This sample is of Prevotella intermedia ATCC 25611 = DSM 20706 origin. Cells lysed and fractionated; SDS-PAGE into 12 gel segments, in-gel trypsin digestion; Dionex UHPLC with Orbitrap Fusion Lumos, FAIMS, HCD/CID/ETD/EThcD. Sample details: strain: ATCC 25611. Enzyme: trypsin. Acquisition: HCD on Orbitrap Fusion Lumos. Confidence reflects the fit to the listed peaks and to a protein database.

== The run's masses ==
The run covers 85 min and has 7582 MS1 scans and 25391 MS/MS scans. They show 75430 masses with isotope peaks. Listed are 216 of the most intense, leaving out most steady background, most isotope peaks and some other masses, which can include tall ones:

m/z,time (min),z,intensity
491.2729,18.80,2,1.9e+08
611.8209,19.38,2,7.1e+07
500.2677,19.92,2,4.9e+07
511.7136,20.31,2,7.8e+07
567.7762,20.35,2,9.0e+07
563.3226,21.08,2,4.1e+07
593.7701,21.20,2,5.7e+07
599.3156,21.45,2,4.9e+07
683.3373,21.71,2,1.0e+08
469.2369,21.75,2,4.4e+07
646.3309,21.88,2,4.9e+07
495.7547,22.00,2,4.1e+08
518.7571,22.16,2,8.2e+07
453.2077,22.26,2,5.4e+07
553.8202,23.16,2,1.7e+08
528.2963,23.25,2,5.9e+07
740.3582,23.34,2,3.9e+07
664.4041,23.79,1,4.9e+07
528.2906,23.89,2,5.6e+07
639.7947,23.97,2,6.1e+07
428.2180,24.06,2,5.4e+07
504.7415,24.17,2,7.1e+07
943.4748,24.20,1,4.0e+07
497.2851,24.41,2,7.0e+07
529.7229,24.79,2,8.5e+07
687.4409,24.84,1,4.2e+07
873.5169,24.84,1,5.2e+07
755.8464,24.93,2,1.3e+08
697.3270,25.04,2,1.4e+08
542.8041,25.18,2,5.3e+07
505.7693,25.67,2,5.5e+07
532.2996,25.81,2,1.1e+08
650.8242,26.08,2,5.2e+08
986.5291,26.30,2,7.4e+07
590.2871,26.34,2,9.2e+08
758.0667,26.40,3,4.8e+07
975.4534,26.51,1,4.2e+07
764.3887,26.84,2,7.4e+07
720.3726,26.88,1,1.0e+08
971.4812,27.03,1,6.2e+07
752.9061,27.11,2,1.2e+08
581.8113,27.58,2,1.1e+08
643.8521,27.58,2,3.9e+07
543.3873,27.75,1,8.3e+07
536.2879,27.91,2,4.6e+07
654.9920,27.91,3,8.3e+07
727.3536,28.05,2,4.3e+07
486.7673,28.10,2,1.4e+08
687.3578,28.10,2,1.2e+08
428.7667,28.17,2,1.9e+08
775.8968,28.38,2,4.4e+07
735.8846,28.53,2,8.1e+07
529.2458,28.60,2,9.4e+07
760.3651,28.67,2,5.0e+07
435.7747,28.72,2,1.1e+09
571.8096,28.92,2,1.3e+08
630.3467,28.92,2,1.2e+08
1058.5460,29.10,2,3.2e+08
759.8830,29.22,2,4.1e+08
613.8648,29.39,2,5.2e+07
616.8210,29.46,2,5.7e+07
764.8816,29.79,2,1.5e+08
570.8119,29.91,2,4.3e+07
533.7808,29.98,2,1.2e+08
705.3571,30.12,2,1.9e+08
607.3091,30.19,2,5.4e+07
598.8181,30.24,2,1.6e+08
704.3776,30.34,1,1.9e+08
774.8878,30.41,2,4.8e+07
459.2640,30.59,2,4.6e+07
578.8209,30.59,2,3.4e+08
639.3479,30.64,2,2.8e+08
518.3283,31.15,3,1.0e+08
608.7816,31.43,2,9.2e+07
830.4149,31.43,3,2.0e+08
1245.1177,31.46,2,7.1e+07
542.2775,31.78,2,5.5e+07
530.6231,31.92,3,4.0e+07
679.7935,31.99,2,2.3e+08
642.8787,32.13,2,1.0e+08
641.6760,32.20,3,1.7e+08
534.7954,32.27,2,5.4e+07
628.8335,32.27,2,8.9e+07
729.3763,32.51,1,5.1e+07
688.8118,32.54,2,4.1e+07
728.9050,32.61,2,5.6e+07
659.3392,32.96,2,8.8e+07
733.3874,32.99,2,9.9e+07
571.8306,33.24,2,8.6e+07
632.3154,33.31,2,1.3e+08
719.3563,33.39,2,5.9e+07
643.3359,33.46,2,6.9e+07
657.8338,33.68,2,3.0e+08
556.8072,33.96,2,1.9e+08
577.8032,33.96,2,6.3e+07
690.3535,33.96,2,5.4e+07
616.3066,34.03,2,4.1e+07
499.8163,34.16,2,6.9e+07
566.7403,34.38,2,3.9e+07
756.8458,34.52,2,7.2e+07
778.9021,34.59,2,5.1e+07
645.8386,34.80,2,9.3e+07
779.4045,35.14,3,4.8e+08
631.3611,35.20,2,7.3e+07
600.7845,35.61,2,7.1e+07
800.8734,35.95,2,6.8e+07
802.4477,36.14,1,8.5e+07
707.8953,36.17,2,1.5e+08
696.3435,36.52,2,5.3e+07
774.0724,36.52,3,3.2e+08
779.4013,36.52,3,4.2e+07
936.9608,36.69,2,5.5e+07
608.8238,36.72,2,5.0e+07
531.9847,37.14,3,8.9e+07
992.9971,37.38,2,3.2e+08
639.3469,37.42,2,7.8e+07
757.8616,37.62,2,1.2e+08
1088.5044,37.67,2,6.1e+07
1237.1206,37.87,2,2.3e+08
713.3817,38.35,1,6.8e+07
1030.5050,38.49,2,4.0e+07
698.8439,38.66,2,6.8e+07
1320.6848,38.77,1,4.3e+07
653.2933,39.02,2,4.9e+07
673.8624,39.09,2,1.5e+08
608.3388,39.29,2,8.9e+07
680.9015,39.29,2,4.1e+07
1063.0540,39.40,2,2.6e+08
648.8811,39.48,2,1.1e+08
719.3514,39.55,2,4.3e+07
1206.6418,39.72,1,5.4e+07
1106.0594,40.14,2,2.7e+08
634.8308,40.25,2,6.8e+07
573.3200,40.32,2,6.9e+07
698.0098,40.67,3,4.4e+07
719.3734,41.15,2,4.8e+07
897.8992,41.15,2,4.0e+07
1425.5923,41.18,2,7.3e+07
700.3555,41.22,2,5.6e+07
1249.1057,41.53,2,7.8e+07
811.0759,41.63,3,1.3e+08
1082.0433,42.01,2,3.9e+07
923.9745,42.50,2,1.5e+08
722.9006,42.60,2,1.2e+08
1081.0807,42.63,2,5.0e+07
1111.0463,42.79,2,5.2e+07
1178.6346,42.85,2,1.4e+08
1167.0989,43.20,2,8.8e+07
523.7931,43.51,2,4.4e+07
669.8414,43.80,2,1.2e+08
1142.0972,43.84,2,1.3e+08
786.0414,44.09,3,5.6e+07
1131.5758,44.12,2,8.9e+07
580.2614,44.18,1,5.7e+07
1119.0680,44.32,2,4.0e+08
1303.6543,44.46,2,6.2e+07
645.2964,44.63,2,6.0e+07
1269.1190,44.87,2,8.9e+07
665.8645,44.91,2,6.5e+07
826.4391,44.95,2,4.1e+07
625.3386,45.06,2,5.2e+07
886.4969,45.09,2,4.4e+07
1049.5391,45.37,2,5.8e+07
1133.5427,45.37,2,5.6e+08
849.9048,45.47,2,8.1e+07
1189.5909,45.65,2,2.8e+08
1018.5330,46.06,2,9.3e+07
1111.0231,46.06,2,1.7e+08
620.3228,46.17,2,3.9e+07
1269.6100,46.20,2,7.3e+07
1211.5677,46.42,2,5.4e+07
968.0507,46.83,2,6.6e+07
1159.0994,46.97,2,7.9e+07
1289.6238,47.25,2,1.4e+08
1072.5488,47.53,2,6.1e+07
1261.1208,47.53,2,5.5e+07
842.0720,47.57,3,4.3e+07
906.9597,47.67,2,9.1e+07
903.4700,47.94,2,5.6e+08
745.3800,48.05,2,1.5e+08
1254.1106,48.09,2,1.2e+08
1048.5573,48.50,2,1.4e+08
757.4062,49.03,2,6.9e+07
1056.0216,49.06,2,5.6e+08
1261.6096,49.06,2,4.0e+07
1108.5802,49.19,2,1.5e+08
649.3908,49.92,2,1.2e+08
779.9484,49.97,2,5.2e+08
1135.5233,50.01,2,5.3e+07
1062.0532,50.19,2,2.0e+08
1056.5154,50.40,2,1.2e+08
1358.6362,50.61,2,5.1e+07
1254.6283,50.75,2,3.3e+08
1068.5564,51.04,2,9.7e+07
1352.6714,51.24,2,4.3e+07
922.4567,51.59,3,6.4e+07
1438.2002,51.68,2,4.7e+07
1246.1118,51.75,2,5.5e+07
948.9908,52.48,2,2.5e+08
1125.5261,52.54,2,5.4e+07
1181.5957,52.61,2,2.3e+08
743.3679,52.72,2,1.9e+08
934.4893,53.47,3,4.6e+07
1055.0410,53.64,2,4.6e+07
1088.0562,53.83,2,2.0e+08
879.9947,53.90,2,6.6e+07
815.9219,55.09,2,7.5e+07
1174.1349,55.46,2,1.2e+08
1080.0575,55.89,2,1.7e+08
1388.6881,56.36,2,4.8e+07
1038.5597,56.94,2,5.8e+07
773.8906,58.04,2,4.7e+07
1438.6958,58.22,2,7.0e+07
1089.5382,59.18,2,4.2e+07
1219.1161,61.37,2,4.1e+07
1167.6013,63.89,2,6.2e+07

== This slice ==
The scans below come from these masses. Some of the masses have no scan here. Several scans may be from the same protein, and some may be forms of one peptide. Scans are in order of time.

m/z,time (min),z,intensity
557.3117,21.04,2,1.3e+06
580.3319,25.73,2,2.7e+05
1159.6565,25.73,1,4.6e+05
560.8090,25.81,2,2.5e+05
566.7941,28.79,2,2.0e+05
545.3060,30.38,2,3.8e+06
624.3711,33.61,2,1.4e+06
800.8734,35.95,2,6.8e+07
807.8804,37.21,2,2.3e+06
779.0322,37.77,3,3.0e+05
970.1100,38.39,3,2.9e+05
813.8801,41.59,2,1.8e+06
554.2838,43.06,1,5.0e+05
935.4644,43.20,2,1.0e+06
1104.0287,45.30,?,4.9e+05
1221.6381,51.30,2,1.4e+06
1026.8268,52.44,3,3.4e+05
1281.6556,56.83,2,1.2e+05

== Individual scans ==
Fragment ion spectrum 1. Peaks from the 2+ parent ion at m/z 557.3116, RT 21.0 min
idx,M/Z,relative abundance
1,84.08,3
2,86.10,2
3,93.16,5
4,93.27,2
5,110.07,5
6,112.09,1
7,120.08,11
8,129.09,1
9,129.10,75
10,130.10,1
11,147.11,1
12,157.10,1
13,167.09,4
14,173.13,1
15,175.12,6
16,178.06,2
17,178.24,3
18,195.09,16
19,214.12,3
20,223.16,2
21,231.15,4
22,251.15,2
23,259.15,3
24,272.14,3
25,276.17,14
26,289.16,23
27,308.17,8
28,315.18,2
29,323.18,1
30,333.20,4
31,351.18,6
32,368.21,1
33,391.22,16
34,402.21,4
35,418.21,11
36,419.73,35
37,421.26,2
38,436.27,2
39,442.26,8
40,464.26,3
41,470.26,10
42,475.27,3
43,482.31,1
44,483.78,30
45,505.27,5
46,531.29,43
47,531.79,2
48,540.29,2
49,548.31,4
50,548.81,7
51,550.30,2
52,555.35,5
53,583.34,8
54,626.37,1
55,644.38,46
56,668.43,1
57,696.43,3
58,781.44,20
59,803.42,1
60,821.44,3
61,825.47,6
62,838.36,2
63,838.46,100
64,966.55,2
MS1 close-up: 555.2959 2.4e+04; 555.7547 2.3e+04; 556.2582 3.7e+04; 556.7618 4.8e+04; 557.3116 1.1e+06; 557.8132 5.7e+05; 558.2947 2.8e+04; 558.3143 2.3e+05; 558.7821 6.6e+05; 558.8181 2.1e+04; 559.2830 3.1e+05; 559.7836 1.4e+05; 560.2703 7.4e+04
Fragment matches: 84.08 K-NH3 immonium | 86.10 L/I immonium | 110.07 H immonium | 112.09 R-NH3 immonium | 120.08 F immonium | 167.09 GH-CO internal | 175.12 y1 | 195.09 GH internal | 223.16 HI-CO internal | 251.15 HI internal | 259.15 b2-NH3 | 272.14 y2-NH3 | 276.17 b2 | 289.16 y2 | 308.17 GHI internal | 315.18 b3-H2O | 323.18 KGH internal | 333.20 b3 | 391.22 y6²⁺ | 418.21 y3 | 419.73 y7²⁺ | 421.26 GHII internal | 436.27 KGHI internal | 442.26 a4 | 470.26 b4 | 475.27 y8-NH3²⁺ | 483.78 y8²⁺ | 531.29 y4 | 548.31 precursor-H2O²⁺ | 548.81 precursor-NH3²⁺ | 555.35 a5 | 583.34 b5 | 626.37 y5-H2O | 644.38 y5 | 668.43 a6 | 696.43 b6 | 781.44 y6 | 821.44 y7-NH3 | 825.47 b7 | 838.46 y7 | 966.55 y8
Best hit: FKGHIIENR
Match confidence: confident
Protein: peptidylprolyl isomerase (CTM58_04850, A0A2M8TU74)

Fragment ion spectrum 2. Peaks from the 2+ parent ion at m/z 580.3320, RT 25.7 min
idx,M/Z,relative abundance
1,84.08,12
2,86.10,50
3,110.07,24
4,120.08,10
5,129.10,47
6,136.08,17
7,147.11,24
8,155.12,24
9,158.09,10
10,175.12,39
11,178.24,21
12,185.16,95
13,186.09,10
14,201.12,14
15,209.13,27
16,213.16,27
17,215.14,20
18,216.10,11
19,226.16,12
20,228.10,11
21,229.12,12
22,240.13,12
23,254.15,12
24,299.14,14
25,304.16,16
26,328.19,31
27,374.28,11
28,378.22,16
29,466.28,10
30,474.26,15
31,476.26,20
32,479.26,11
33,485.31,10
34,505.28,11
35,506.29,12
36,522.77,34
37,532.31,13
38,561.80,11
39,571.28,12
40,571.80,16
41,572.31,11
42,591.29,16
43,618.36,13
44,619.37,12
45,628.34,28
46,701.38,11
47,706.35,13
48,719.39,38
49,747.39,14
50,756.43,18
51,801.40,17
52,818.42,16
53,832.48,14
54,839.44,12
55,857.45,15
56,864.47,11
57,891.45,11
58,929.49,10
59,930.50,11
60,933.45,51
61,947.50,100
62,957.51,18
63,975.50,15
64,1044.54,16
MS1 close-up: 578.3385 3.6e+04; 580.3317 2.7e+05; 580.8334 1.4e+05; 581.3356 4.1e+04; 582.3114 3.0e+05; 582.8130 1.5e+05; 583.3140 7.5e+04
Fragment matches: 84.08 K-NH3 immonium | 86.10 L/I immonium | 129.10 y1-H2O | 147.11 y1 | 185.16 a2 | 213.16 b2 | 328.19 b3 | 374.28 y3 | 474.26 y8²⁺ | 701.38 y6-H2O | 719.39 y6 | 832.48 y7 | 929.49 y8-H2O | 947.50 y8
Best hit: VIDITEDKVK
Match confidence: confident
Protein: peptidylprolyl isomerase (CTM58_04850, A0A2M8TU74)

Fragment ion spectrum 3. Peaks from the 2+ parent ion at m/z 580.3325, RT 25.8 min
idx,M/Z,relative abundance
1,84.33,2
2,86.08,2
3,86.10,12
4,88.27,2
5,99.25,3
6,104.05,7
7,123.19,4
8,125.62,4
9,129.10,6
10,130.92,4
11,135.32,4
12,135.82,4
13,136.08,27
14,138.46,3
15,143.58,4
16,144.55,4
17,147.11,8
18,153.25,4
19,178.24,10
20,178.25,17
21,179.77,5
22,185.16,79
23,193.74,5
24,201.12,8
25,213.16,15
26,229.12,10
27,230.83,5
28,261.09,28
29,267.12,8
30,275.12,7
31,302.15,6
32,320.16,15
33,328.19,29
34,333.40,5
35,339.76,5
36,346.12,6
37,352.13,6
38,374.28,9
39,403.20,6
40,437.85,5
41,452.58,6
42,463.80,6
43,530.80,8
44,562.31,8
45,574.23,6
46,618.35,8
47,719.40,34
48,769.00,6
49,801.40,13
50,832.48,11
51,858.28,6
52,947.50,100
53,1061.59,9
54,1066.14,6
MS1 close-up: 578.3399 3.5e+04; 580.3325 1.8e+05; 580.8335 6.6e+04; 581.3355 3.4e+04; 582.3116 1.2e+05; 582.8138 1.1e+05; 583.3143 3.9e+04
Same precursor as scan 2 and at about the same time. The peaks in common include that scan's b2, b3, y1, y3, y6, y7 and y8.
Fragment matches: 86.10 L/I immonium | 129.10 y1-H2O | 147.11 y1 | 185.16 a2 | 201.12 ID-CO internal | 213.16 b2 | 229.12 ID internal | 328.19 b3 | 346.12 TED internal | 374.28 y3 | 530.80 y9²⁺ | 618.35 y5 | 719.40 y6 | 832.48 y7 | 947.50 y8
Best hit: VIDITEDKVK
Match confidence: confident
Protein: peptidylprolyl isomerase (CTM58_04850, A0A2M8TU74)

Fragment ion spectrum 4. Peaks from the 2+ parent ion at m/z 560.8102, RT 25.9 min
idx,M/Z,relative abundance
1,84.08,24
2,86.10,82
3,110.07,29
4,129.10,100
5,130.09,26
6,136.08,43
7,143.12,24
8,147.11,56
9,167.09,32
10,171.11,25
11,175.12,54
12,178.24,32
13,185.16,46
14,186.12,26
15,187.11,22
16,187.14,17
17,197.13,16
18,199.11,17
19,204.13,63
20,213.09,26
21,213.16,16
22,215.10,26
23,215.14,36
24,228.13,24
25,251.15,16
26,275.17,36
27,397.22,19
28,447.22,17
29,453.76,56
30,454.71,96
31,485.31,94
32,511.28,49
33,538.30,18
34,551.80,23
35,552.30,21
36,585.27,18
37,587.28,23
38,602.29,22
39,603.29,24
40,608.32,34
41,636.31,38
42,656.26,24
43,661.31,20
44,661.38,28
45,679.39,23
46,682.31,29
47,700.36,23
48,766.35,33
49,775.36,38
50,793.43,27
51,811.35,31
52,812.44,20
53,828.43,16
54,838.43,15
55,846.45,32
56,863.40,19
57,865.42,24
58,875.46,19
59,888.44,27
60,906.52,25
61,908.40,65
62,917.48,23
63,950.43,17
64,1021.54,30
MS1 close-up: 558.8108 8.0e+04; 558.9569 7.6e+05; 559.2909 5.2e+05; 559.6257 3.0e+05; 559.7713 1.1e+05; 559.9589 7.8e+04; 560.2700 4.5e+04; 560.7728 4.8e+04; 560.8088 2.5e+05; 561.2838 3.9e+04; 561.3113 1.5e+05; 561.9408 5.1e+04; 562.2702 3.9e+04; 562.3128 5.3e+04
Fragment matches: 84.08 K-NH3 immonium | 86.10 L/I immonium | 110.07 H immonium | 129.10 y1-H2O | 130.09 y1-NH3 | 147.11 y1 | 186.12 y2-H2O | 187.11 a2 | 204.13 y2 | 215.10 b2 | 275.17 y3 | 397.22 y7²⁺ | 453.76 y8²⁺ | 485.31 y5 | 511.28 y9²⁺ | 551.80 precursor-H2O²⁺ | 552.30 precursor-NH3²⁺ | 608.32 a5 | 636.31 b5 | 679.39 y6 | 793.43 y7 | 846.45 b7 | 906.52 y8 | 917.48 b8 | 1021.54 y9
Best hit: VDLNH[Carbamidomethyl]PLAGK
Match confidence: probable
Protein: peptidylprolyl isomerase (CTM58_04850, A0A2M8TU74)

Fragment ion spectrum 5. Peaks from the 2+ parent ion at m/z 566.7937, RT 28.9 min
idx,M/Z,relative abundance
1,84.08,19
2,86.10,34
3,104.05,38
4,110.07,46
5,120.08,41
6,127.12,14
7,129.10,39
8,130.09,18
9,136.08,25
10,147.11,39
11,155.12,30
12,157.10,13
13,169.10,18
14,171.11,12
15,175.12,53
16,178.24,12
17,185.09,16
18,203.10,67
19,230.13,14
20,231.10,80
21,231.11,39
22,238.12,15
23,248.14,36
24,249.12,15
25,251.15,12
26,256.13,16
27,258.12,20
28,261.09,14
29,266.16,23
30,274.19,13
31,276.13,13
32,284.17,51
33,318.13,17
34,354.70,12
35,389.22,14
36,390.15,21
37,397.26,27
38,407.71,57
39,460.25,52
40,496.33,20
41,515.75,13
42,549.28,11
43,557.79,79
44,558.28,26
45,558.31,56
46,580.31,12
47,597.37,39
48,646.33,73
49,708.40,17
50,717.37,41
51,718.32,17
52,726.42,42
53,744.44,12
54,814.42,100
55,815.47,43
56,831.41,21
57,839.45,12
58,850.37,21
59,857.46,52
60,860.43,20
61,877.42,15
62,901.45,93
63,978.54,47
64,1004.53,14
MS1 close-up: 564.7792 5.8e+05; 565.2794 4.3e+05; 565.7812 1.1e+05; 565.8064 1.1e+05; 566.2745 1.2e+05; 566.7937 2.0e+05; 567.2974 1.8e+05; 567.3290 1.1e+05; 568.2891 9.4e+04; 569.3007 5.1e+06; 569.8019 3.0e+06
Fragment matches: 84.08 K-NH3 immonium | 86.10 L/I immonium | 104.05 M immonium | 110.07 H immonium | 120.08 F immonium | 129.10 y1-H2O | 130.09 y1-NH3 | 147.11 y1 | 248.14 a2 | 258.12 b2-H2O | 266.16 y2-H2O | 276.13 b2 | 284.17 y2 | 354.70 y6-H2O²⁺ | 390.15 b3-NH3 | 397.26 y3 | 496.33 y4 | 557.79 precursor-H2O²⁺ | 558.28 precursor-NH3²⁺ | 597.37 y5 | 708.40 y6-H2O | 718.32 b6-H2O | 726.42 y6 | 831.41 b7-H2O | 839.45 y7-H2O | 857.46 y7 | 1004.53 y8
Best hit: QFMETVLHK
Match confidence: confident
Protein: Riboflavin biosynthesis protein (CTM50_08100, A0A2D3NC85)

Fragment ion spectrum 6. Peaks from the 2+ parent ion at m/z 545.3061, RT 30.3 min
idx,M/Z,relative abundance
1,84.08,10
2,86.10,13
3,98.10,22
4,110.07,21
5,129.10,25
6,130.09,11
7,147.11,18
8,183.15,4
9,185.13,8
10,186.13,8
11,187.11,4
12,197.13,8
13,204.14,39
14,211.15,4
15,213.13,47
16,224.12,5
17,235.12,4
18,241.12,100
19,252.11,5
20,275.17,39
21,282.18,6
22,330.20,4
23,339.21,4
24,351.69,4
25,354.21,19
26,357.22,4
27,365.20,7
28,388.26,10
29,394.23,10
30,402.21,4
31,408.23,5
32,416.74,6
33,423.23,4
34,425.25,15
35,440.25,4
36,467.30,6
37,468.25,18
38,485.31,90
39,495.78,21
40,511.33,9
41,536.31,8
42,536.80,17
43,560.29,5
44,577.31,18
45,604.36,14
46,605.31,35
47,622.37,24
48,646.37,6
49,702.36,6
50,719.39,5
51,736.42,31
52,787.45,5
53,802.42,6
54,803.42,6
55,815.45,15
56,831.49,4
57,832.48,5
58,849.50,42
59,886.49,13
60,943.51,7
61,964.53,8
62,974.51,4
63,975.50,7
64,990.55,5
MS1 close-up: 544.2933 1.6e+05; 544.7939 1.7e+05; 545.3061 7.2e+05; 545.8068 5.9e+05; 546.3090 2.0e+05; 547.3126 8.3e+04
Relative to scan 4, this peptide measures about 31.01 Da lighter. The peaks in common include scan 4's y1, y2, y3 and y5. Moved by the same mass: scan 4's b5 to 605.31, b7 to 815.45, b8 to 886.49.
Fragment matches: 84.08 K-NH3 immonium | 86.10 L/I immonium | 98.10 a1 | 110.07 H immonium | 129.10 y1-H2O | 130.09 y1-NH3 | 147.11 y1 | 183.15 PL-CO internal | 185.13 LA internal | 186.13 y2-H2O | 187.11 y2-NH3 | 204.14 y2 | 211.15 PL internal | 213.13 a2 | 224.12 NH-CO internal | 235.12 HP internal | 241.12 b2 | 252.11 NH internal | 275.17 y3 | 282.18 PLA internal | 339.21 PLAG internal | 351.69 b6²⁺ | 354.21 b3 | 365.20 LNH internal | 388.26 y4 | 408.23 b7²⁺ | 416.74 y8-NH3²⁺ | 425.25 y8²⁺ | 440.25 a4 | 468.25 b4 | 485.31 y5 | 536.31 precursor-H2O²⁺ | 536.80 precursor-NH3²⁺ | 577.31 a5 | 605.31 b5 | 622.37 y6 | 702.36 b6 | 719.39 y7-NH3 | 736.42 y7 | 787.45 a7 | 815.45 b7 | 832.48 y8-NH3 | 849.50 y8 | 886.49 b8 | 943.51 b9 | 964.53 y9
Best hit: [Delta:H(2)C(2)]-VDLNHPLAGK
Match confidence: likely
Protein: peptidylprolyl isomerase (CTM58_04850, A0A2M8TU74), if the peptide is right

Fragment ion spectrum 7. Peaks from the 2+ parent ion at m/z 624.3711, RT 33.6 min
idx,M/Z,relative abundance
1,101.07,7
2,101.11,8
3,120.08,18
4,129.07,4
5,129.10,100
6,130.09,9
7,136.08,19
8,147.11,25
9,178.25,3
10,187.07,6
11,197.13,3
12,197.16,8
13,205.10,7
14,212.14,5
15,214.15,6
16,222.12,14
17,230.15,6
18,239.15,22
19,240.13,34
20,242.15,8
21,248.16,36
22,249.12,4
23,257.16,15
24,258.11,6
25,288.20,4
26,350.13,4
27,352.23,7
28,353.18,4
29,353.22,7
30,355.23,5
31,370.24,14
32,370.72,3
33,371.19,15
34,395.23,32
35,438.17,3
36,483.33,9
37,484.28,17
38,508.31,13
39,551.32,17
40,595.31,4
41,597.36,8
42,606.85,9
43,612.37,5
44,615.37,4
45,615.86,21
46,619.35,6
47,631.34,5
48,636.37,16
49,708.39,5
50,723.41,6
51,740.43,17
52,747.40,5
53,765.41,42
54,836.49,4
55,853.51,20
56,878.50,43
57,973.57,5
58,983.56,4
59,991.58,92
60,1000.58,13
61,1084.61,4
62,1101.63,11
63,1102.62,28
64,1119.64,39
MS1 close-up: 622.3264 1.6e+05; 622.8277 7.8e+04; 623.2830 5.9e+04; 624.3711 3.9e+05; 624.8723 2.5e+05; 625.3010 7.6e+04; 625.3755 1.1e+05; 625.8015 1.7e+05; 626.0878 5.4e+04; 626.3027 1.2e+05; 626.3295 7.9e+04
Fragment matches: 101.07 Q immonium | 101.11 a1 | 120.08 F immonium | 129.10 y1-H2O | 130.09 y1-NH3 | 147.11 y1 | 214.15 QL-CO internal | 230.15 y2-H2O | 239.15 b2-H2O | 240.13 b2-NH3 | 242.15 QL internal | 248.16 y2 | 249.12 FT internal | 257.16 b2 | 258.11 EQ internal | 352.23 b3-H2O | 353.18 IEQ-H2O internal | 353.22 b3-NH3 | 355.23 QLI internal | 370.24 b3 | 370.72 b6²⁺ | 371.19 IEQ internal | 395.23 y3 | 483.33 b4 | 484.28 QLIE internal | 508.31 y4 | 551.32 b9²⁺ | 612.37 b5 | 615.37 precursor-H2O²⁺ | 615.86 precursor-NH3²⁺ | 619.35 y5-NH3 | 636.37 y5 | 723.41 b6-NH3 | 740.43 b6 | 747.40 y6-H2O | 765.41 y6 | 836.49 b7-NH3 | 853.51 b7 | 878.50 y7 | 973.57 y8-H2O | 983.56 b8-NH3 | 991.58 y8 | 1000.58 b8 | 1084.61 b9-NH3 | 1101.63 b9 | 1102.62 y9-NH3 | 1119.64 y9
Best hit: KQLIEQIFTK
Match confidence: confident
Protein: Orotidine 5'-phosphate decarboxylase (pyrF, A0AAJ3V9K9)

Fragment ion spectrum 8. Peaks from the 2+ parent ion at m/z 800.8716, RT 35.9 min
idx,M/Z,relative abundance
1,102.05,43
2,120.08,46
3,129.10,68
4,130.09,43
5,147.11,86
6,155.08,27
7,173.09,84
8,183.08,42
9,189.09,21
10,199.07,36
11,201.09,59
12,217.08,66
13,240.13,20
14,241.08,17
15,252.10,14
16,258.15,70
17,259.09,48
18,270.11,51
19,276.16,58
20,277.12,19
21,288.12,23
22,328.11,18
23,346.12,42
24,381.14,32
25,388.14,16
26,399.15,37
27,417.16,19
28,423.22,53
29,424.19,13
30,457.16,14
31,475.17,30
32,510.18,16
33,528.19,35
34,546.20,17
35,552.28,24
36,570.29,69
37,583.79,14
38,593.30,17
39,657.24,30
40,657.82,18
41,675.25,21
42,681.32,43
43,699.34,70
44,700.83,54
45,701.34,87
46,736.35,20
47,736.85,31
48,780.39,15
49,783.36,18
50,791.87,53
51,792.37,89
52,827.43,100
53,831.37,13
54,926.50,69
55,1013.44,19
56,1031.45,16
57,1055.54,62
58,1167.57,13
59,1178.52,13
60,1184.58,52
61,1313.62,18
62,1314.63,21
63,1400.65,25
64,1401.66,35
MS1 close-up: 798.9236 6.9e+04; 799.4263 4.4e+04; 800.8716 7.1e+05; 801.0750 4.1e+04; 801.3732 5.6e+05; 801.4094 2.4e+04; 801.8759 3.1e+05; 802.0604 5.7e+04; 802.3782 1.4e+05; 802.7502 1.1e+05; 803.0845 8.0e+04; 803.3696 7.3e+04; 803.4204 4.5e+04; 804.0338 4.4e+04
Fragment matches: 102.05 a1 | 120.08 F immonium | 129.10 y1-H2O | 130.09 y1-NH3 | 147.11 y1 | 173.09 a2 | 183.08 b2-H2O | 189.09 SE-CO internal | 199.07 SE-H2O internal | 201.09 b2 | 217.08 SE internal | 241.08 EE-H2O internal | 258.15 y2-H2O | 259.09 EE internal | 270.11 b3-H2O | 276.16 y2 | 277.12 EF internal | 288.12 b3 | 328.11 SEE-H2O internal | 346.12 SEE internal | 388.14 EEE internal | 399.15 b4-H2O | 417.16 b4 | 423.22 y3 | 424.19 EFF internal | 475.17 SEEE internal | 528.19 b5-H2O | 546.20 b5 | 552.28 y4-H2O | 570.29 y4 | 583.79 y9-H2O²⁺ | 657.24 b6-H2O | 675.25 b6 | 681.32 y5-H2O | 699.34 y5 | 700.83 y11²⁺ | 701.34 y11²⁺ 13C | 736.35 y12²⁺ | 736.85 y12²⁺ 13C | 791.87 precursor-H2O²⁺ | 792.37 precursor-H2O²⁺ 13C | 827.43 y6 | 926.50 y7 | 1013.44 b9-H2O | 1031.45 b9 | 1055.54 y8 | 1178.52 b10 | 1184.58 y9 | 1313.62 y10 | 1314.63 y10 13C | 1400.65 y11 | 1401.66 y11 13C
Best hit: EASEEEVKEFFEK
Match confidence: confident
Protein: peptidylprolyl isomerase (CTM58_04850, A0A2M8TU74)

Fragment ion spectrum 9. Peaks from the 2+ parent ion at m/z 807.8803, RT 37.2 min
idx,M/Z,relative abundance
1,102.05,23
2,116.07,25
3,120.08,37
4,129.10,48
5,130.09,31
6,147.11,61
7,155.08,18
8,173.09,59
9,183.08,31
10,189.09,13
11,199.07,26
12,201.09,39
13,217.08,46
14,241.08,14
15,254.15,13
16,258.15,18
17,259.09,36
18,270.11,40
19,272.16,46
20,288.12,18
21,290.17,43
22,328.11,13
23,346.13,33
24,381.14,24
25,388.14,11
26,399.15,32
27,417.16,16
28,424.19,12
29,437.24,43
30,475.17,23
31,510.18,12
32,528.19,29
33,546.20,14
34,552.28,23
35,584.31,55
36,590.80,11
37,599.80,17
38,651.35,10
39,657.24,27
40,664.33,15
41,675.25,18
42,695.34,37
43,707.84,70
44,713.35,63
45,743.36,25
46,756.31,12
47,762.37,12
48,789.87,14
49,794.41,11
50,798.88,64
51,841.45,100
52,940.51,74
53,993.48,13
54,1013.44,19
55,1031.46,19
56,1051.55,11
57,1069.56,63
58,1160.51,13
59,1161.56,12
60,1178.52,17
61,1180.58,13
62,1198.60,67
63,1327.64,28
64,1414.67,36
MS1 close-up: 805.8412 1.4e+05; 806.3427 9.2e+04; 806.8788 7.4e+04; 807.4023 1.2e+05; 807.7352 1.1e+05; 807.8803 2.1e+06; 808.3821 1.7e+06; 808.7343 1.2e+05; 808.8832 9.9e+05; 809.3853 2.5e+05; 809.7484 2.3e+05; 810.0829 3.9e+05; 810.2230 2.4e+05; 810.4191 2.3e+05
Relative to scan 8, the neutral mass is about 14.02 Da heavier. The peaks in common include scan 8's b2, b3, b4, b5, b6, b9, b10 and y1. Moved by the same mass: scan 8's y2 to 290.17, y3 to 437.24, y4 to 584.31, y5 to 713.35, y6 to 841.45.
Fragment matches: 102.05 a1 | 120.08 F immonium | 129.10 y1-H2O | 130.09 y1-NH3 | 147.11 y1 | 173.09 a2 | 183.08 b2-H2O | 189.09 SE-CO internal | 199.07 SE-H2O internal | 201.09 b2 | 217.08 SE internal | 241.08 EE-H2O internal | 258.15 KE internal | 259.09 EE internal | 270.11 b3-H2O | 272.16 y2-H2O | 288.12 b3 | 290.17 y2 | 328.11 SEE-H2O internal | 346.13 SEE internal | 388.14 EEE internal | 399.15 b4-H2O | 417.16 b4 | 424.19 EFF internal | 437.24 y3 | 475.17 SEEE internal | 528.19 b5-H2O | 546.20 b5 | 552.28 KEFF internal | 584.31 y4 | 590.80 y9-H2O²⁺ | 599.80 y9²⁺ | 657.24 b6-H2O | 664.33 y10²⁺ | 675.25 b6 | 695.34 y5-H2O | 707.84 y11²⁺ | 713.35 y5 | 743.36 y12²⁺ | 756.31 b7-H2O | 798.88 precursor-H2O²⁺ | 841.45 y6 | 940.51 y7 | 1013.44 b9-H2O | 1031.46 b9 | 1051.55 y8-H2O | 1069.56 y8 | 1160.51 b10-H2O | 1178.52 b10 | 1180.58 y9-H2O | 1198.60 y9 | 1327.64 y10 | 1414.67 y11
Best hit: EASEEEVKEFFE[Methyl]K
Match confidence: probable
Protein: peptidylprolyl isomerase (CTM58_04850, A0A2M8TU74)

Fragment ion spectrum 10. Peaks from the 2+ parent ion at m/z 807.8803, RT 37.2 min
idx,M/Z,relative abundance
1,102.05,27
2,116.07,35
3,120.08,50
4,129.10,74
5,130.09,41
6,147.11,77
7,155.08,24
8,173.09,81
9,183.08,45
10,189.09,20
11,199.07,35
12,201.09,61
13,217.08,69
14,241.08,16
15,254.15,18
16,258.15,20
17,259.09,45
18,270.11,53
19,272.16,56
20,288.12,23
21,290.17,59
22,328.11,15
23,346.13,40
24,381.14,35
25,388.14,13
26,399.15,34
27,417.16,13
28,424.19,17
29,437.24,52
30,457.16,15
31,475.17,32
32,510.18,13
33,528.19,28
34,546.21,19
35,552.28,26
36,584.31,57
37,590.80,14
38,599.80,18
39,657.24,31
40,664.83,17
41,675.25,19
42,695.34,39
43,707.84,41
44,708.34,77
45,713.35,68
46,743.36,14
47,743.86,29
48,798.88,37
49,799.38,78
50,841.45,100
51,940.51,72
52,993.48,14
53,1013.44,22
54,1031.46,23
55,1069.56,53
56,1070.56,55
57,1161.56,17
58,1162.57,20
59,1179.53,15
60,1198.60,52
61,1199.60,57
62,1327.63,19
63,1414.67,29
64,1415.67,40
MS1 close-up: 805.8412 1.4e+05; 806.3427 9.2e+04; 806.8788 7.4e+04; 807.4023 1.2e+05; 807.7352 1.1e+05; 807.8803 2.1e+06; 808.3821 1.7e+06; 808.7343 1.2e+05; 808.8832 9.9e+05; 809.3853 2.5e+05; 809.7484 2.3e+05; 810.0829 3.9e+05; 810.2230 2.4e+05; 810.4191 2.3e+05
The same precursor as scan 9 and at about the same time. Recurring here: scan 9's y7, y8, y9, y9²⁺, y10, y11, y11²⁺ and y12²⁺.
Fragment matches: 102.05 a1 | 120.08 F immonium | 129.10 y1-H2O | 130.09 y1-NH3 | 147.11 y1 | 173.09 a2 | 183.08 b2-H2O | 189.09 SE-CO internal | 199.07 SE-H2O internal | 201.09 b2 | 217.08 SE internal | 241.08 EE-H2O internal | 258.15 KE internal | 259.09 EE internal | 270.11 b3-H2O | 272.16 y2-H2O | 288.12 b3 | 290.17 y2 | 328.11 SEE-H2O internal | 346.13 SEE internal | 388.14 EEE internal | 399.15 b4-H2O | 417.16 b4 | 424.19 EFF internal | 437.24 y3 | 475.17 SEEE internal | 528.19 b5-H2O | 546.21 b5 | 552.28 KEFF internal | 584.31 y4 | 590.80 y9-H2O²⁺ | 599.80 y9²⁺ | 657.24 b6-H2O | 675.25 b6 | 695.34 y5-H2O | 707.84 y11²⁺ | 713.35 y5 | 743.36 y12²⁺ | 798.88 precursor-H2O²⁺ | 841.45 y6 | 940.51 y7 | 1013.44 b9-H2O | 1031.46 b9 | 1069.56 y8 | 1070.56 y8 13C | 1198.60 y9 | 1199.60 y9 13C | 1327.63 y10 | 1414.67 y11 | 1415.67 y11 13C
Best hit: EASEEEVKEFFE[Methyl]K
Match confidence: probable
Protein: peptidylprolyl isomerase (CTM58_04850, A0A2M8TU74)

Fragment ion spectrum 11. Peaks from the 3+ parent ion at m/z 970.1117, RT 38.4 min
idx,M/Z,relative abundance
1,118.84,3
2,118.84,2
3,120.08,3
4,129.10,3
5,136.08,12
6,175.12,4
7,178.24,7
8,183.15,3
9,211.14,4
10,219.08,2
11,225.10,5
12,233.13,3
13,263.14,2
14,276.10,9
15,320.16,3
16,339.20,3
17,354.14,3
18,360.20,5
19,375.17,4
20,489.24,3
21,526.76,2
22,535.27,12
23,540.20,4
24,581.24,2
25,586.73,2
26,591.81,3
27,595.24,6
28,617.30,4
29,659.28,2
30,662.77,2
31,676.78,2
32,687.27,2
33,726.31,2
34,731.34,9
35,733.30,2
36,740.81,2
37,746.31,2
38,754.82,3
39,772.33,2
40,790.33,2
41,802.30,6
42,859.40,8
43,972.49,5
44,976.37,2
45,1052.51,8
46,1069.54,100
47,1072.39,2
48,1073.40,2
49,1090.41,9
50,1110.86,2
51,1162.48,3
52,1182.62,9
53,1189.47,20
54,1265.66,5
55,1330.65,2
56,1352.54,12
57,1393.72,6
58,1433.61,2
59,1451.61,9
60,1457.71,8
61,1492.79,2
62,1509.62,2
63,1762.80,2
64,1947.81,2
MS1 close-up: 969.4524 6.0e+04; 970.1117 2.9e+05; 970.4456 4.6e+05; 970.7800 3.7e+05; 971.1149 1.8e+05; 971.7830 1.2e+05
Fragment matches: 120.08 F immonium | 136.08 Y immonium | 175.12 y1 | 183.15 IP-CO internal | 211.14 IP internal | 219.08 AM[Oxidation] internal | 225.10 b2 | 263.14 VY internal | 276.10 GAM[Oxidation] internal | 320.16 YVG internal | 339.20 PLQ internal | 354.14 b3 | 360.20 y3 | 375.17 VGAM[Oxidation] internal | 489.24 y4 | 526.76 y9-NH3²⁺ | 535.27 y9²⁺ | 540.20 b5 | 586.73 b11-NH3²⁺ | 591.81 y10²⁺ | 595.24 b11²⁺ | 617.30 y5 | 659.28 a6 | 676.78 b12²⁺ | 687.27 b6 | 726.31 b13²⁺ | 731.34 y6 | 746.31 b14-NH3²⁺ | 754.82 b14²⁺ | 790.33 b15²⁺ | 802.30 b7 | 859.40 y7 | 972.49 y8 | 976.37 b9 | 1052.51 y9-NH3 | 1069.54 y9 | 1072.39 b10-H2O | 1073.40 b10-H2O 13C | 1090.41 b10 | 1182.62 y10 | 1189.47 b11 | 1265.66 y11-CH4SO | 1352.54 b12 | 1393.72 y13-CH4SO | 1451.61 b13 | 1457.71 y13 | 1492.79 y14-CH4SO
Best hit: SHEGEFDSSNVYVGAM[Oxidation]IPLQNQEGQR
Match confidence: confident
Protein: peptidylprolyl isomerase (CTM58_04850, A0A2M8TU74)

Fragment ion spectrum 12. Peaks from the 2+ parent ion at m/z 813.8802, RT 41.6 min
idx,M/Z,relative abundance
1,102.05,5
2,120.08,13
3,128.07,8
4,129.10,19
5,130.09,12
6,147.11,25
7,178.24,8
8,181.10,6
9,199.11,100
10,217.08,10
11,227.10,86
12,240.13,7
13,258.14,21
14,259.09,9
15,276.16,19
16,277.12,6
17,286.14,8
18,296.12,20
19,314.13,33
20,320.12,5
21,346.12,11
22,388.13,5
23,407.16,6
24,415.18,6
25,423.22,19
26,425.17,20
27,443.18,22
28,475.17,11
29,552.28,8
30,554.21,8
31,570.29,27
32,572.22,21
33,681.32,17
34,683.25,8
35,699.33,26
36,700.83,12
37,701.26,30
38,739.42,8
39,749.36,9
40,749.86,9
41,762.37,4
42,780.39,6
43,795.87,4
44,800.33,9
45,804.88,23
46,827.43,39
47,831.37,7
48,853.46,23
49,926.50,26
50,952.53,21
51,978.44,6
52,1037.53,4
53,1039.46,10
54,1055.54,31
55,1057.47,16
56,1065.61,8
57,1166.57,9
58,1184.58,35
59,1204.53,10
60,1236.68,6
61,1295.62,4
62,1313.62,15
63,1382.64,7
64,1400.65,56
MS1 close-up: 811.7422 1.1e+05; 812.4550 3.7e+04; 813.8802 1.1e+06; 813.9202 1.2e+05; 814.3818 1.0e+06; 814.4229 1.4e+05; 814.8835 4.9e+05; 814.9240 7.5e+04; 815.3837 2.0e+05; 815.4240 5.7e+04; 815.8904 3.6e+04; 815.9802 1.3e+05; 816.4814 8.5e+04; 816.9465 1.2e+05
Compared with scan 8, the neutral mass is about 26.02 Da heavier. Shared peaks include scan 8's y5, y6, y7, y8, y9, y10, y11 and y11²⁺. Moved by the same mass: scan 8's b2 to 227.10, b3 to 314.13, b4 to 443.18, b5 to 572.22, b6 to 701.26.
Fragment matches: 102.05 E immonium | 120.08 F immonium | 128.07 a1 | 129.10 y1-H2O | 130.09 y1-NH3 | 147.11 y1 | 199.11 a2 | 217.08 SE internal | 227.10 b2 | 258.14 y2-H2O | 259.09 EE internal | 276.16 y2 | 277.12 EF internal | 286.14 a3 | 296.12 b3-H2O | 314.13 b3 | 346.12 SEE internal | 388.13 EEE internal | 415.18 a4 | 423.22 y3 | 425.17 b4-H2O | 443.18 b4 | 475.17 SEEE internal | 552.28 y4-H2O | 554.21 b5-H2O | 570.29 y4 | 572.22 b5 | 681.32 y5-H2O | 683.25 b6-H2O | 699.33 y5 | 700.83 y11²⁺ | 701.26 b6 | 800.33 b7 | 804.88 precursor-H2O²⁺ | 827.43 y6 | 926.50 y7 | 1037.53 y8-H2O | 1039.46 b9-H2O | 1055.54 y8 | 1057.47 b9 | 1166.57 y9-H2O | 1184.58 y9 | 1204.53 b10 | 1295.62 y10-H2O | 1313.62 y10 | 1382.64 y11-H2O | 1400.65 y11
Best hit: [Delta:H(2)C(2)]-EASEEEVKEFFEK
Match confidence: probable
Protein: peptidylprolyl isomerase (CTM58_04850, A0A2M8TU74)

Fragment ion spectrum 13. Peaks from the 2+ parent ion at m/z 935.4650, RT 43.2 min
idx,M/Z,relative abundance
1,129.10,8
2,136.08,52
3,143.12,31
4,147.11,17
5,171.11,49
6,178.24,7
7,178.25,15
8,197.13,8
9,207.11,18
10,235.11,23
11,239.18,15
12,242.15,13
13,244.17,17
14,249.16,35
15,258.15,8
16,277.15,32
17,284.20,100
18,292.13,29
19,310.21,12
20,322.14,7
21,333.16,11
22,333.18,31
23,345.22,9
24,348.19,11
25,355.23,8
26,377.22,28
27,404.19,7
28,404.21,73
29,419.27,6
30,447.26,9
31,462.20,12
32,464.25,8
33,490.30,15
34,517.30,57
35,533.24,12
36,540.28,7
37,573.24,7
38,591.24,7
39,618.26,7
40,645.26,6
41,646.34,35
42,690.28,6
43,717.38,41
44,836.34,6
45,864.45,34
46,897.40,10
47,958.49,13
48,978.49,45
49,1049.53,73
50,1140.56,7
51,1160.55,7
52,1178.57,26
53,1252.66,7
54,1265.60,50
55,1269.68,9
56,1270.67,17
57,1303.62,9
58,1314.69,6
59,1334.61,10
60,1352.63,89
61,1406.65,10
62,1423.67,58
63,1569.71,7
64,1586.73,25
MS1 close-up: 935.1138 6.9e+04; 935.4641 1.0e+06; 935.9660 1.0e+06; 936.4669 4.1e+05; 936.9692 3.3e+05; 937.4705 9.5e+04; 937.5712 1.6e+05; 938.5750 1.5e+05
Fragment matches: 129.10 y1-H2O | 136.08 Y immonium | 143.12 a2 | 147.11 y1 | 171.11 b2 | 207.11 YA-CO internal | 235.11 YA internal | 242.15 IAG internal | 249.16 IY-CO internal | 258.15 y2-H2O | 277.15 IY internal | 284.20 b3 | 322.14 YAS internal | 333.16 ANF internal | 333.18 y3 | 348.19 IYA internal | 404.21 y4 | 419.27 a4 | 447.26 b4 | 462.20 EANF internal | 517.30 y5 | 646.34 y6 | 717.38 y7 | 864.45 y8 | 978.49 y9 | 1049.53 y10 | 1160.55 y11-H2O | 1178.57 y11 | 1265.60 y12 | 1334.61 y13-H2O | 1352.63 y13 | 1406.65 y14-NH3 | 1423.67 y14 | 1569.71 y15-NH3 | 1586.73 y15
Best hit: GIIYASSEANFAEIAGEK
Match confidence: confident
Protein: Orotidine 5'-phosphate decarboxylase (pyrF, A0AAJ3V9K9)

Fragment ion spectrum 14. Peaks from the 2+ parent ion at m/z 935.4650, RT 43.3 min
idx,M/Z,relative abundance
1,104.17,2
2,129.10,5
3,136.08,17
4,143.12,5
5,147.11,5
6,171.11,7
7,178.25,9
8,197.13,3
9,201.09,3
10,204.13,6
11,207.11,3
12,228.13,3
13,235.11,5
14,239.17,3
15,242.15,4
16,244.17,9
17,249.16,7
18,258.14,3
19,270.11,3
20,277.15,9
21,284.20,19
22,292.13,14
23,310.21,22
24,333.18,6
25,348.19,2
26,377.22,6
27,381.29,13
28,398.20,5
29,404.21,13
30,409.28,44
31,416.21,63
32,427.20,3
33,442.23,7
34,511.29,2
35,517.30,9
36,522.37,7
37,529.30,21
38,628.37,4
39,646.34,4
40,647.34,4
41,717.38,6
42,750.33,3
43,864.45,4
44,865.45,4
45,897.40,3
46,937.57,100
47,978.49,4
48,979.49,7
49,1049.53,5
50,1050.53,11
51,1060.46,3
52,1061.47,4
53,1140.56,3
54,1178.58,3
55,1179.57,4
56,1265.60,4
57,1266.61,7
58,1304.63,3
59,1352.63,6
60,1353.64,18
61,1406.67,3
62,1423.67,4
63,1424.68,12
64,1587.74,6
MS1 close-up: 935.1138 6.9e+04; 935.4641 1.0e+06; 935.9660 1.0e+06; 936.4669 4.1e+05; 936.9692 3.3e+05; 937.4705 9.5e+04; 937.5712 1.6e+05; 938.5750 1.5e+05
The same precursor as scan 13 and at about the same time. The peaks in common include scan 13's y7, y8, y9, y10, y11, y12, y13 and y14.
Fragment matches: 129.10 y1-H2O | 136.08 Y immonium | 143.12 a2 | 147.11 y1 | 171.11 b2 | 242.15 IAG internal | 258.14 y2-H2O | 284.20 b3 | 333.18 y3 | 348.19 IYA internal | 404.21 y4 | 517.30 y5 | 646.34 y6 | 717.38 y7 | 864.45 y8 | 865.45 y8 13C | 978.49 y9 | 1049.53 y10 | 1178.58 y11 | 1265.60 y12 | 1352.63 y13 | 1353.64 b13 | 1423.67 y14
Best hit: GIIYASSEANFAEIAGEK
Match confidence: confident
Protein: Orotidine 5'-phosphate decarboxylase (pyrF, A0AAJ3V9K9)

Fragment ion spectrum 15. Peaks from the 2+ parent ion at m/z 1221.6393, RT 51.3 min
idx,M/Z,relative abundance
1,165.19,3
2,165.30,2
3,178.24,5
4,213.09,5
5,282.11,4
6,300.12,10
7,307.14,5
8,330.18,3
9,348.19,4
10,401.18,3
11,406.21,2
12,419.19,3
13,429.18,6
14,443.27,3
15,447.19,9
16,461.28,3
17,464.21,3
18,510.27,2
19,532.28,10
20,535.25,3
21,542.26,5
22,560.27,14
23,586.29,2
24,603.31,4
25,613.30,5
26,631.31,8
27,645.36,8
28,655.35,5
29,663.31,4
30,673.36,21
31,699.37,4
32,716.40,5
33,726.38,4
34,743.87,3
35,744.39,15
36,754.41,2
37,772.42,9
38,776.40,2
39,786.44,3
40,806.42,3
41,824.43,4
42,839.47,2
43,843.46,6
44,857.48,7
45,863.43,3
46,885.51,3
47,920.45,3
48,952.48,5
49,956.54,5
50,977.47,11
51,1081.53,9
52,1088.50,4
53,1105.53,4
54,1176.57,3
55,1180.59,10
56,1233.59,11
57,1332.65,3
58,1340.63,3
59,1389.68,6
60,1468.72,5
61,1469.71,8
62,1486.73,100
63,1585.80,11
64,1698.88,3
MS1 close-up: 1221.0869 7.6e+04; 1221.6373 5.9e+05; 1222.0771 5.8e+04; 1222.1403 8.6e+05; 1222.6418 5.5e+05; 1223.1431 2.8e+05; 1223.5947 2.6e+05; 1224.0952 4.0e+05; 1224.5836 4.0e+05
Fragment matches: 213.09 PD internal | 282.11 PDS-H2O internal | 300.12 PDS internal | 307.14 y2 | 330.18 SFL-H2O internal | 348.19 SFL internal | 406.21 y3 | 447.19 PDSF internal | 461.28 SFLL internal | 510.27 PGVGAQ internal | 535.25 y4 | 560.27 PDSFL internal | 603.31 a6 | 613.30 b6-H2O | 631.31 b6 | 663.31 y5 | 673.36 PDSFLL internal | 716.40 a7 | 726.38 b7-H2O | 743.87 y15²⁺ | 744.39 b7 | 776.40 y6 | 839.47 b8-H2O | 857.48 b8 | 863.43 y7 | 920.45 y8 | 956.54 b9 | 977.47 y9 | 1088.50 y10-NH3 | 1105.53 y10 | 1176.57 y11 | 1233.59 y12 | 1332.65 y13 | 1389.68 y14 | 1468.72 y15-H2O | 1469.71 y15-NH3 | 1486.73 y15 | 1585.80 y16 | 1698.88 y17
Best hit: LAPDSFLLVPGVGAQGGSLQEVC[Carbamidomethyl]K
Match confidence: confident
Protein: Orotidine 5'-phosphate decarboxylase (pyrF, A0AAJ3V9K9)

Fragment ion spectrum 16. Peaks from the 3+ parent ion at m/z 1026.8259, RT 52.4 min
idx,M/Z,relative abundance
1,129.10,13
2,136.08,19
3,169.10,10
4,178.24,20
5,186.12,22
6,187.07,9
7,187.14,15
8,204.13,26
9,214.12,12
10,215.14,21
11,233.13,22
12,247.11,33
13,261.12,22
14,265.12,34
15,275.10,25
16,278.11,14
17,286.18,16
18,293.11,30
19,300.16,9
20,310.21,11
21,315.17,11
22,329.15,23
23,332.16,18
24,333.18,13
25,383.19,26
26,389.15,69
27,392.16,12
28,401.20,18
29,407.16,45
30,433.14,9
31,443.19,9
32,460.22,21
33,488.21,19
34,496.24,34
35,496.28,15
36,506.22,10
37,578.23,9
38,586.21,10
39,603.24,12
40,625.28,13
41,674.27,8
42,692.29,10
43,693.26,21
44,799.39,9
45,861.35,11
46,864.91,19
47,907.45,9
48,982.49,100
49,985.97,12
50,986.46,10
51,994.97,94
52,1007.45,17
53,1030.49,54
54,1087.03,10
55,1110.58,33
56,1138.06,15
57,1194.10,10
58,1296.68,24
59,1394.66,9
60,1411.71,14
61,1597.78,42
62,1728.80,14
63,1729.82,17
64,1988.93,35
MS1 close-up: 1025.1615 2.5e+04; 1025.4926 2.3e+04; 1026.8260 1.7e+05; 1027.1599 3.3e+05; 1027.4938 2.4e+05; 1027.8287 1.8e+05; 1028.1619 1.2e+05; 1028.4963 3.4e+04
Fragment matches: 129.10 y1-H2O | 136.08 Y immonium | 169.10 AP internal | 186.12 y2-H2O | 187.07 DA internal | 187.14 LT-CO internal | 204.13 y2 | 214.12 NV internal | 215.14 LT internal | 233.13 PY-CO internal | 261.12 PY internal | 265.12 a2 | 275.10 b2-H2O | 278.11 YN internal | 286.18 ALT internal | 293.11 b2 | 300.16 DAL internal | 315.17 y3-H2O | 329.15 NVD internal | 332.16 APY internal | 333.18 y3 | 389.15 b3-H2O | 392.16 PYM internal | 401.20 DALT internal | 407.16 b3 | 433.14 MGED internal | 488.21 b4-H2O | 496.24 y4 | 506.22 b4 | 578.23 PYMGE internal | 603.24 b5-H2O | 625.28 y5 | 674.27 b6-H2O | 692.29 b6 | 693.26 PYMGED internal | 799.39 y14²⁺ | 864.91 y15²⁺ | 982.49 y8 | 986.46 y17-NH3²⁺ | 994.97 y17²⁺ | 1030.49 y18²⁺ | 1087.03 y19²⁺ | 1110.58 y9 | 1194.10 y21²⁺ | 1296.68 y11 | 1411.71 y12 | 1597.78 y14 | 1728.80 y15 | 1729.82 y15 13C | 1988.93 y17
Best hit: EYNVDALTIAPYMGEDSVKPFLEYEGK
Match confidence: confident
Protein: Orotidine 5'-phosphate decarboxylase (pyrF, A0AAJ3V9K9)

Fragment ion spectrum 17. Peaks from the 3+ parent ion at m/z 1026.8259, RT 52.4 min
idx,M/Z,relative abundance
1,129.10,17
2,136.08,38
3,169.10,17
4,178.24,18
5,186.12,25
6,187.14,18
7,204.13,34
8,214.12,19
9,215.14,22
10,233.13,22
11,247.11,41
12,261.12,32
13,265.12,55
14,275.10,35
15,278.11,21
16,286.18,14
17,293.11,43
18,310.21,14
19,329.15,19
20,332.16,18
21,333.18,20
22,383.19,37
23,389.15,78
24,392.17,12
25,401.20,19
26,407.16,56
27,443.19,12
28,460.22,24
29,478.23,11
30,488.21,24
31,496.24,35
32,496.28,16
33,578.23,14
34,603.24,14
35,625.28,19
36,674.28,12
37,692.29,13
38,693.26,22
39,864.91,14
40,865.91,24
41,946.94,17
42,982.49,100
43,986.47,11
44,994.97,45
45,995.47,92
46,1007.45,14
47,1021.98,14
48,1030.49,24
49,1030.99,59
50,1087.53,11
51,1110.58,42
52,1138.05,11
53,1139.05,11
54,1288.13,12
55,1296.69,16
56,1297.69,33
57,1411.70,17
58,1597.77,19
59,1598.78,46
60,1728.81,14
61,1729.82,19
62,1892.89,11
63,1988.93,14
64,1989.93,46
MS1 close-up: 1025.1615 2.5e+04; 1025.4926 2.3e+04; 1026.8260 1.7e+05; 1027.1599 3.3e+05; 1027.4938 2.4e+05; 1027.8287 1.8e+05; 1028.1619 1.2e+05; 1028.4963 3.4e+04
Same precursor as scan 16 and at about the same time. The peaks in common include scan 16's y11, y12, y14, y15, y15²⁺, y17, y17²⁺ and y18²⁺.
Fragment matches: 129.10 y1-H2O | 136.08 Y immonium | 169.10 AP internal | 186.12 y2-H2O | 187.14 LT-CO internal | 204.13 y2 | 214.12 NV internal | 215.14 LT internal | 233.13 PY-CO internal | 261.12 PY internal | 265.12 a2 | 275.10 b2-H2O | 278.11 YN internal | 286.18 ALT internal | 293.11 b2 | 329.15 NVD internal | 332.16 APY internal | 333.18 y3 | 389.15 b3-H2O | 392.17 PYM internal | 401.20 DALT internal | 407.16 b3 | 478.23 y4-H2O | 488.21 b4-H2O | 496.24 y4 | 578.23 PYMGE internal | 603.24 b5-H2O | 625.28 y5 | 674.28 b6-H2O | 692.29 b6 | 693.26 PYMGED internal | 864.91 y15²⁺ | 982.49 y8 | 994.97 y17²⁺ | 995.47 y17²⁺ 13C | 1021.98 y18-NH3²⁺ | 1030.49 y18²⁺ | 1030.99 y18²⁺ 13C | 1110.58 y9 | 1296.69 y11 | 1411.70 y12 | 1597.77 y14 | 1728.81 y15 | 1729.82 y15 13C | 1988.93 y17
Best hit: EYNVDALTIAPYMGEDSVKPFLEYEGK
Match confidence: confident
Protein: Orotidine 5'-phosphate decarboxylase (pyrF, A0AAJ3V9K9)

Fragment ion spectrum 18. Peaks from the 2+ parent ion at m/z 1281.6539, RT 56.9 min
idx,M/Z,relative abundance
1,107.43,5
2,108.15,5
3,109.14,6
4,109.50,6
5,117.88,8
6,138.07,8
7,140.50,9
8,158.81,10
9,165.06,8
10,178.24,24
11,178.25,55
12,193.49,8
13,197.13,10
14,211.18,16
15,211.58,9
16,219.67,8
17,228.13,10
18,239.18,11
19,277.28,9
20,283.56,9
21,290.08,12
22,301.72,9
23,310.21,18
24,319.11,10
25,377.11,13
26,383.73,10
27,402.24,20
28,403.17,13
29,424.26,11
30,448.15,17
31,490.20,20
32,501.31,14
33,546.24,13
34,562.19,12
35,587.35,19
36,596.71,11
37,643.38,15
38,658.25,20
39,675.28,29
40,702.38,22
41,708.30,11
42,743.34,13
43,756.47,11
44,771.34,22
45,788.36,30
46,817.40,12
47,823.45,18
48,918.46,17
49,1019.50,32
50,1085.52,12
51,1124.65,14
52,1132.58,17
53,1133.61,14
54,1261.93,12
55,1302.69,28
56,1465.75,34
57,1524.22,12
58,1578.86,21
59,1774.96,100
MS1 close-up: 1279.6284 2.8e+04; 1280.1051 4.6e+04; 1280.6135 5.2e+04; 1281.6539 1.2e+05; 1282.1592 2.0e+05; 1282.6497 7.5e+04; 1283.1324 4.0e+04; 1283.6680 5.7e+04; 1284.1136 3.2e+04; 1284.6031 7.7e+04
Fragment matches: 197.13 PV internal | 228.13 b2 | 290.08 C[Carbamidomethyl]E internal | 310.21 IPV internal | 319.11 ASC[Carbamidomethyl] internal | 377.11 SC[Carbamidomethyl]E internal | 403.17 C[Carbamidomethyl]EI internal | 448.15 ASC[Carbamidomethyl]E internal | 490.20 SC[Carbamidomethyl]EI internal | 587.35 y5 | 643.38 PVIYGL internal | 658.25 b6-NH3 | 675.28 b6 | 702.38 y6 | 771.34 b7-NH3 | 788.36 b7 | 817.40 y7 | 918.46 y8 | 1019.50 y9 | 1132.58 y10 | 1302.69 y12 | 1465.75 y13 | 1774.96 y16
Best hit: LNASC[Carbamidomethyl]EIPVIYGLLTTDDLQQAK
Match confidence: confident
Protein: 6,7-dimethyl-8-ribityllumazine synthase (ribH, A0A0T7AQ11)

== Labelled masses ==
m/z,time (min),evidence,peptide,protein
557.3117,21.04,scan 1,FKGHIIENR,peptidylprolyl isomerase (A0A2M8TU74)
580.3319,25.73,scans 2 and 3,VIDITEDKVK,peptidylprolyl isomerase (A0A2M8TU74)
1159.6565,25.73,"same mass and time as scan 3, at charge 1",VIDITEDKVK,peptidylprolyl isomerase (A0A2M8TU74)
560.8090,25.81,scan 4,VDLNH[Carbamidomethyl]PLAGK,peptidylprolyl isomerase (A0A2M8TU74)
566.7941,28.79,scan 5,QFMETVLHK,Riboflavin biosynthesis protein (A0A2D3NC85)
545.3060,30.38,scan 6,[Delta:H(2)C(2)]-VDLNHPLAGK (uncertain),"peptidylprolyl isomerase (A0A2M8TU74), if the peptide is right"
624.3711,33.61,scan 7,KQLIEQIFTK,pyrF
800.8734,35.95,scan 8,EASEEEVKEFFEK,peptidylprolyl isomerase (A0A2M8TU74)
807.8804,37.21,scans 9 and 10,EASEEEVKEFFE[Methyl]K,peptidylprolyl isomerase (A0A2M8TU74)
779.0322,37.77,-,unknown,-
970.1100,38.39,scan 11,SHEGEFDSSNVYVGAM[Oxidation]IPLQNQEGQR,peptidylprolyl isomerase (A0A2M8TU74)
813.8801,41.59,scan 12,[Delta:H(2)C(2)]-EASEEEVKEFFEK,peptidylprolyl isomerase (A0A2M8TU74)
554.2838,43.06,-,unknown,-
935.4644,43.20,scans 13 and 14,GIIYASSEANFAEIAGEK,pyrF
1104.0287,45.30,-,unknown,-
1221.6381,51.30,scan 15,LAPDSFLLVPGVGAQGGSLQEVC[Carbamidomethyl]K,pyrF
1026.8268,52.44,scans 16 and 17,EYNVDALTIAPYMGEDSVKPFLEYEGK,pyrF
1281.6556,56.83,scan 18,LNASC[Carbamidomethyl]EIPVIYGLLTTDDLQQAK,ribH

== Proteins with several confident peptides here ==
- Scans 1, 2, 3, 4, 8, 9, 10, 11 and 12: 5 peptides of peptidylprolyl isomerase (CTM58_04850, A0A2M8TU74). These scans cover residues 88-113, 118-137 and 141-162 of its 234 residues. Scan 6 may belong here too.
- Scans 7, 13, 14, 15, 16 and 17: 4 peptides of Orotidine 5'-phosphate decarboxylase (pyrF, A0AAJ3V9K9). These scans cover residues 4-13, 114-140, 202-225 and 241-258 of its 275 residues.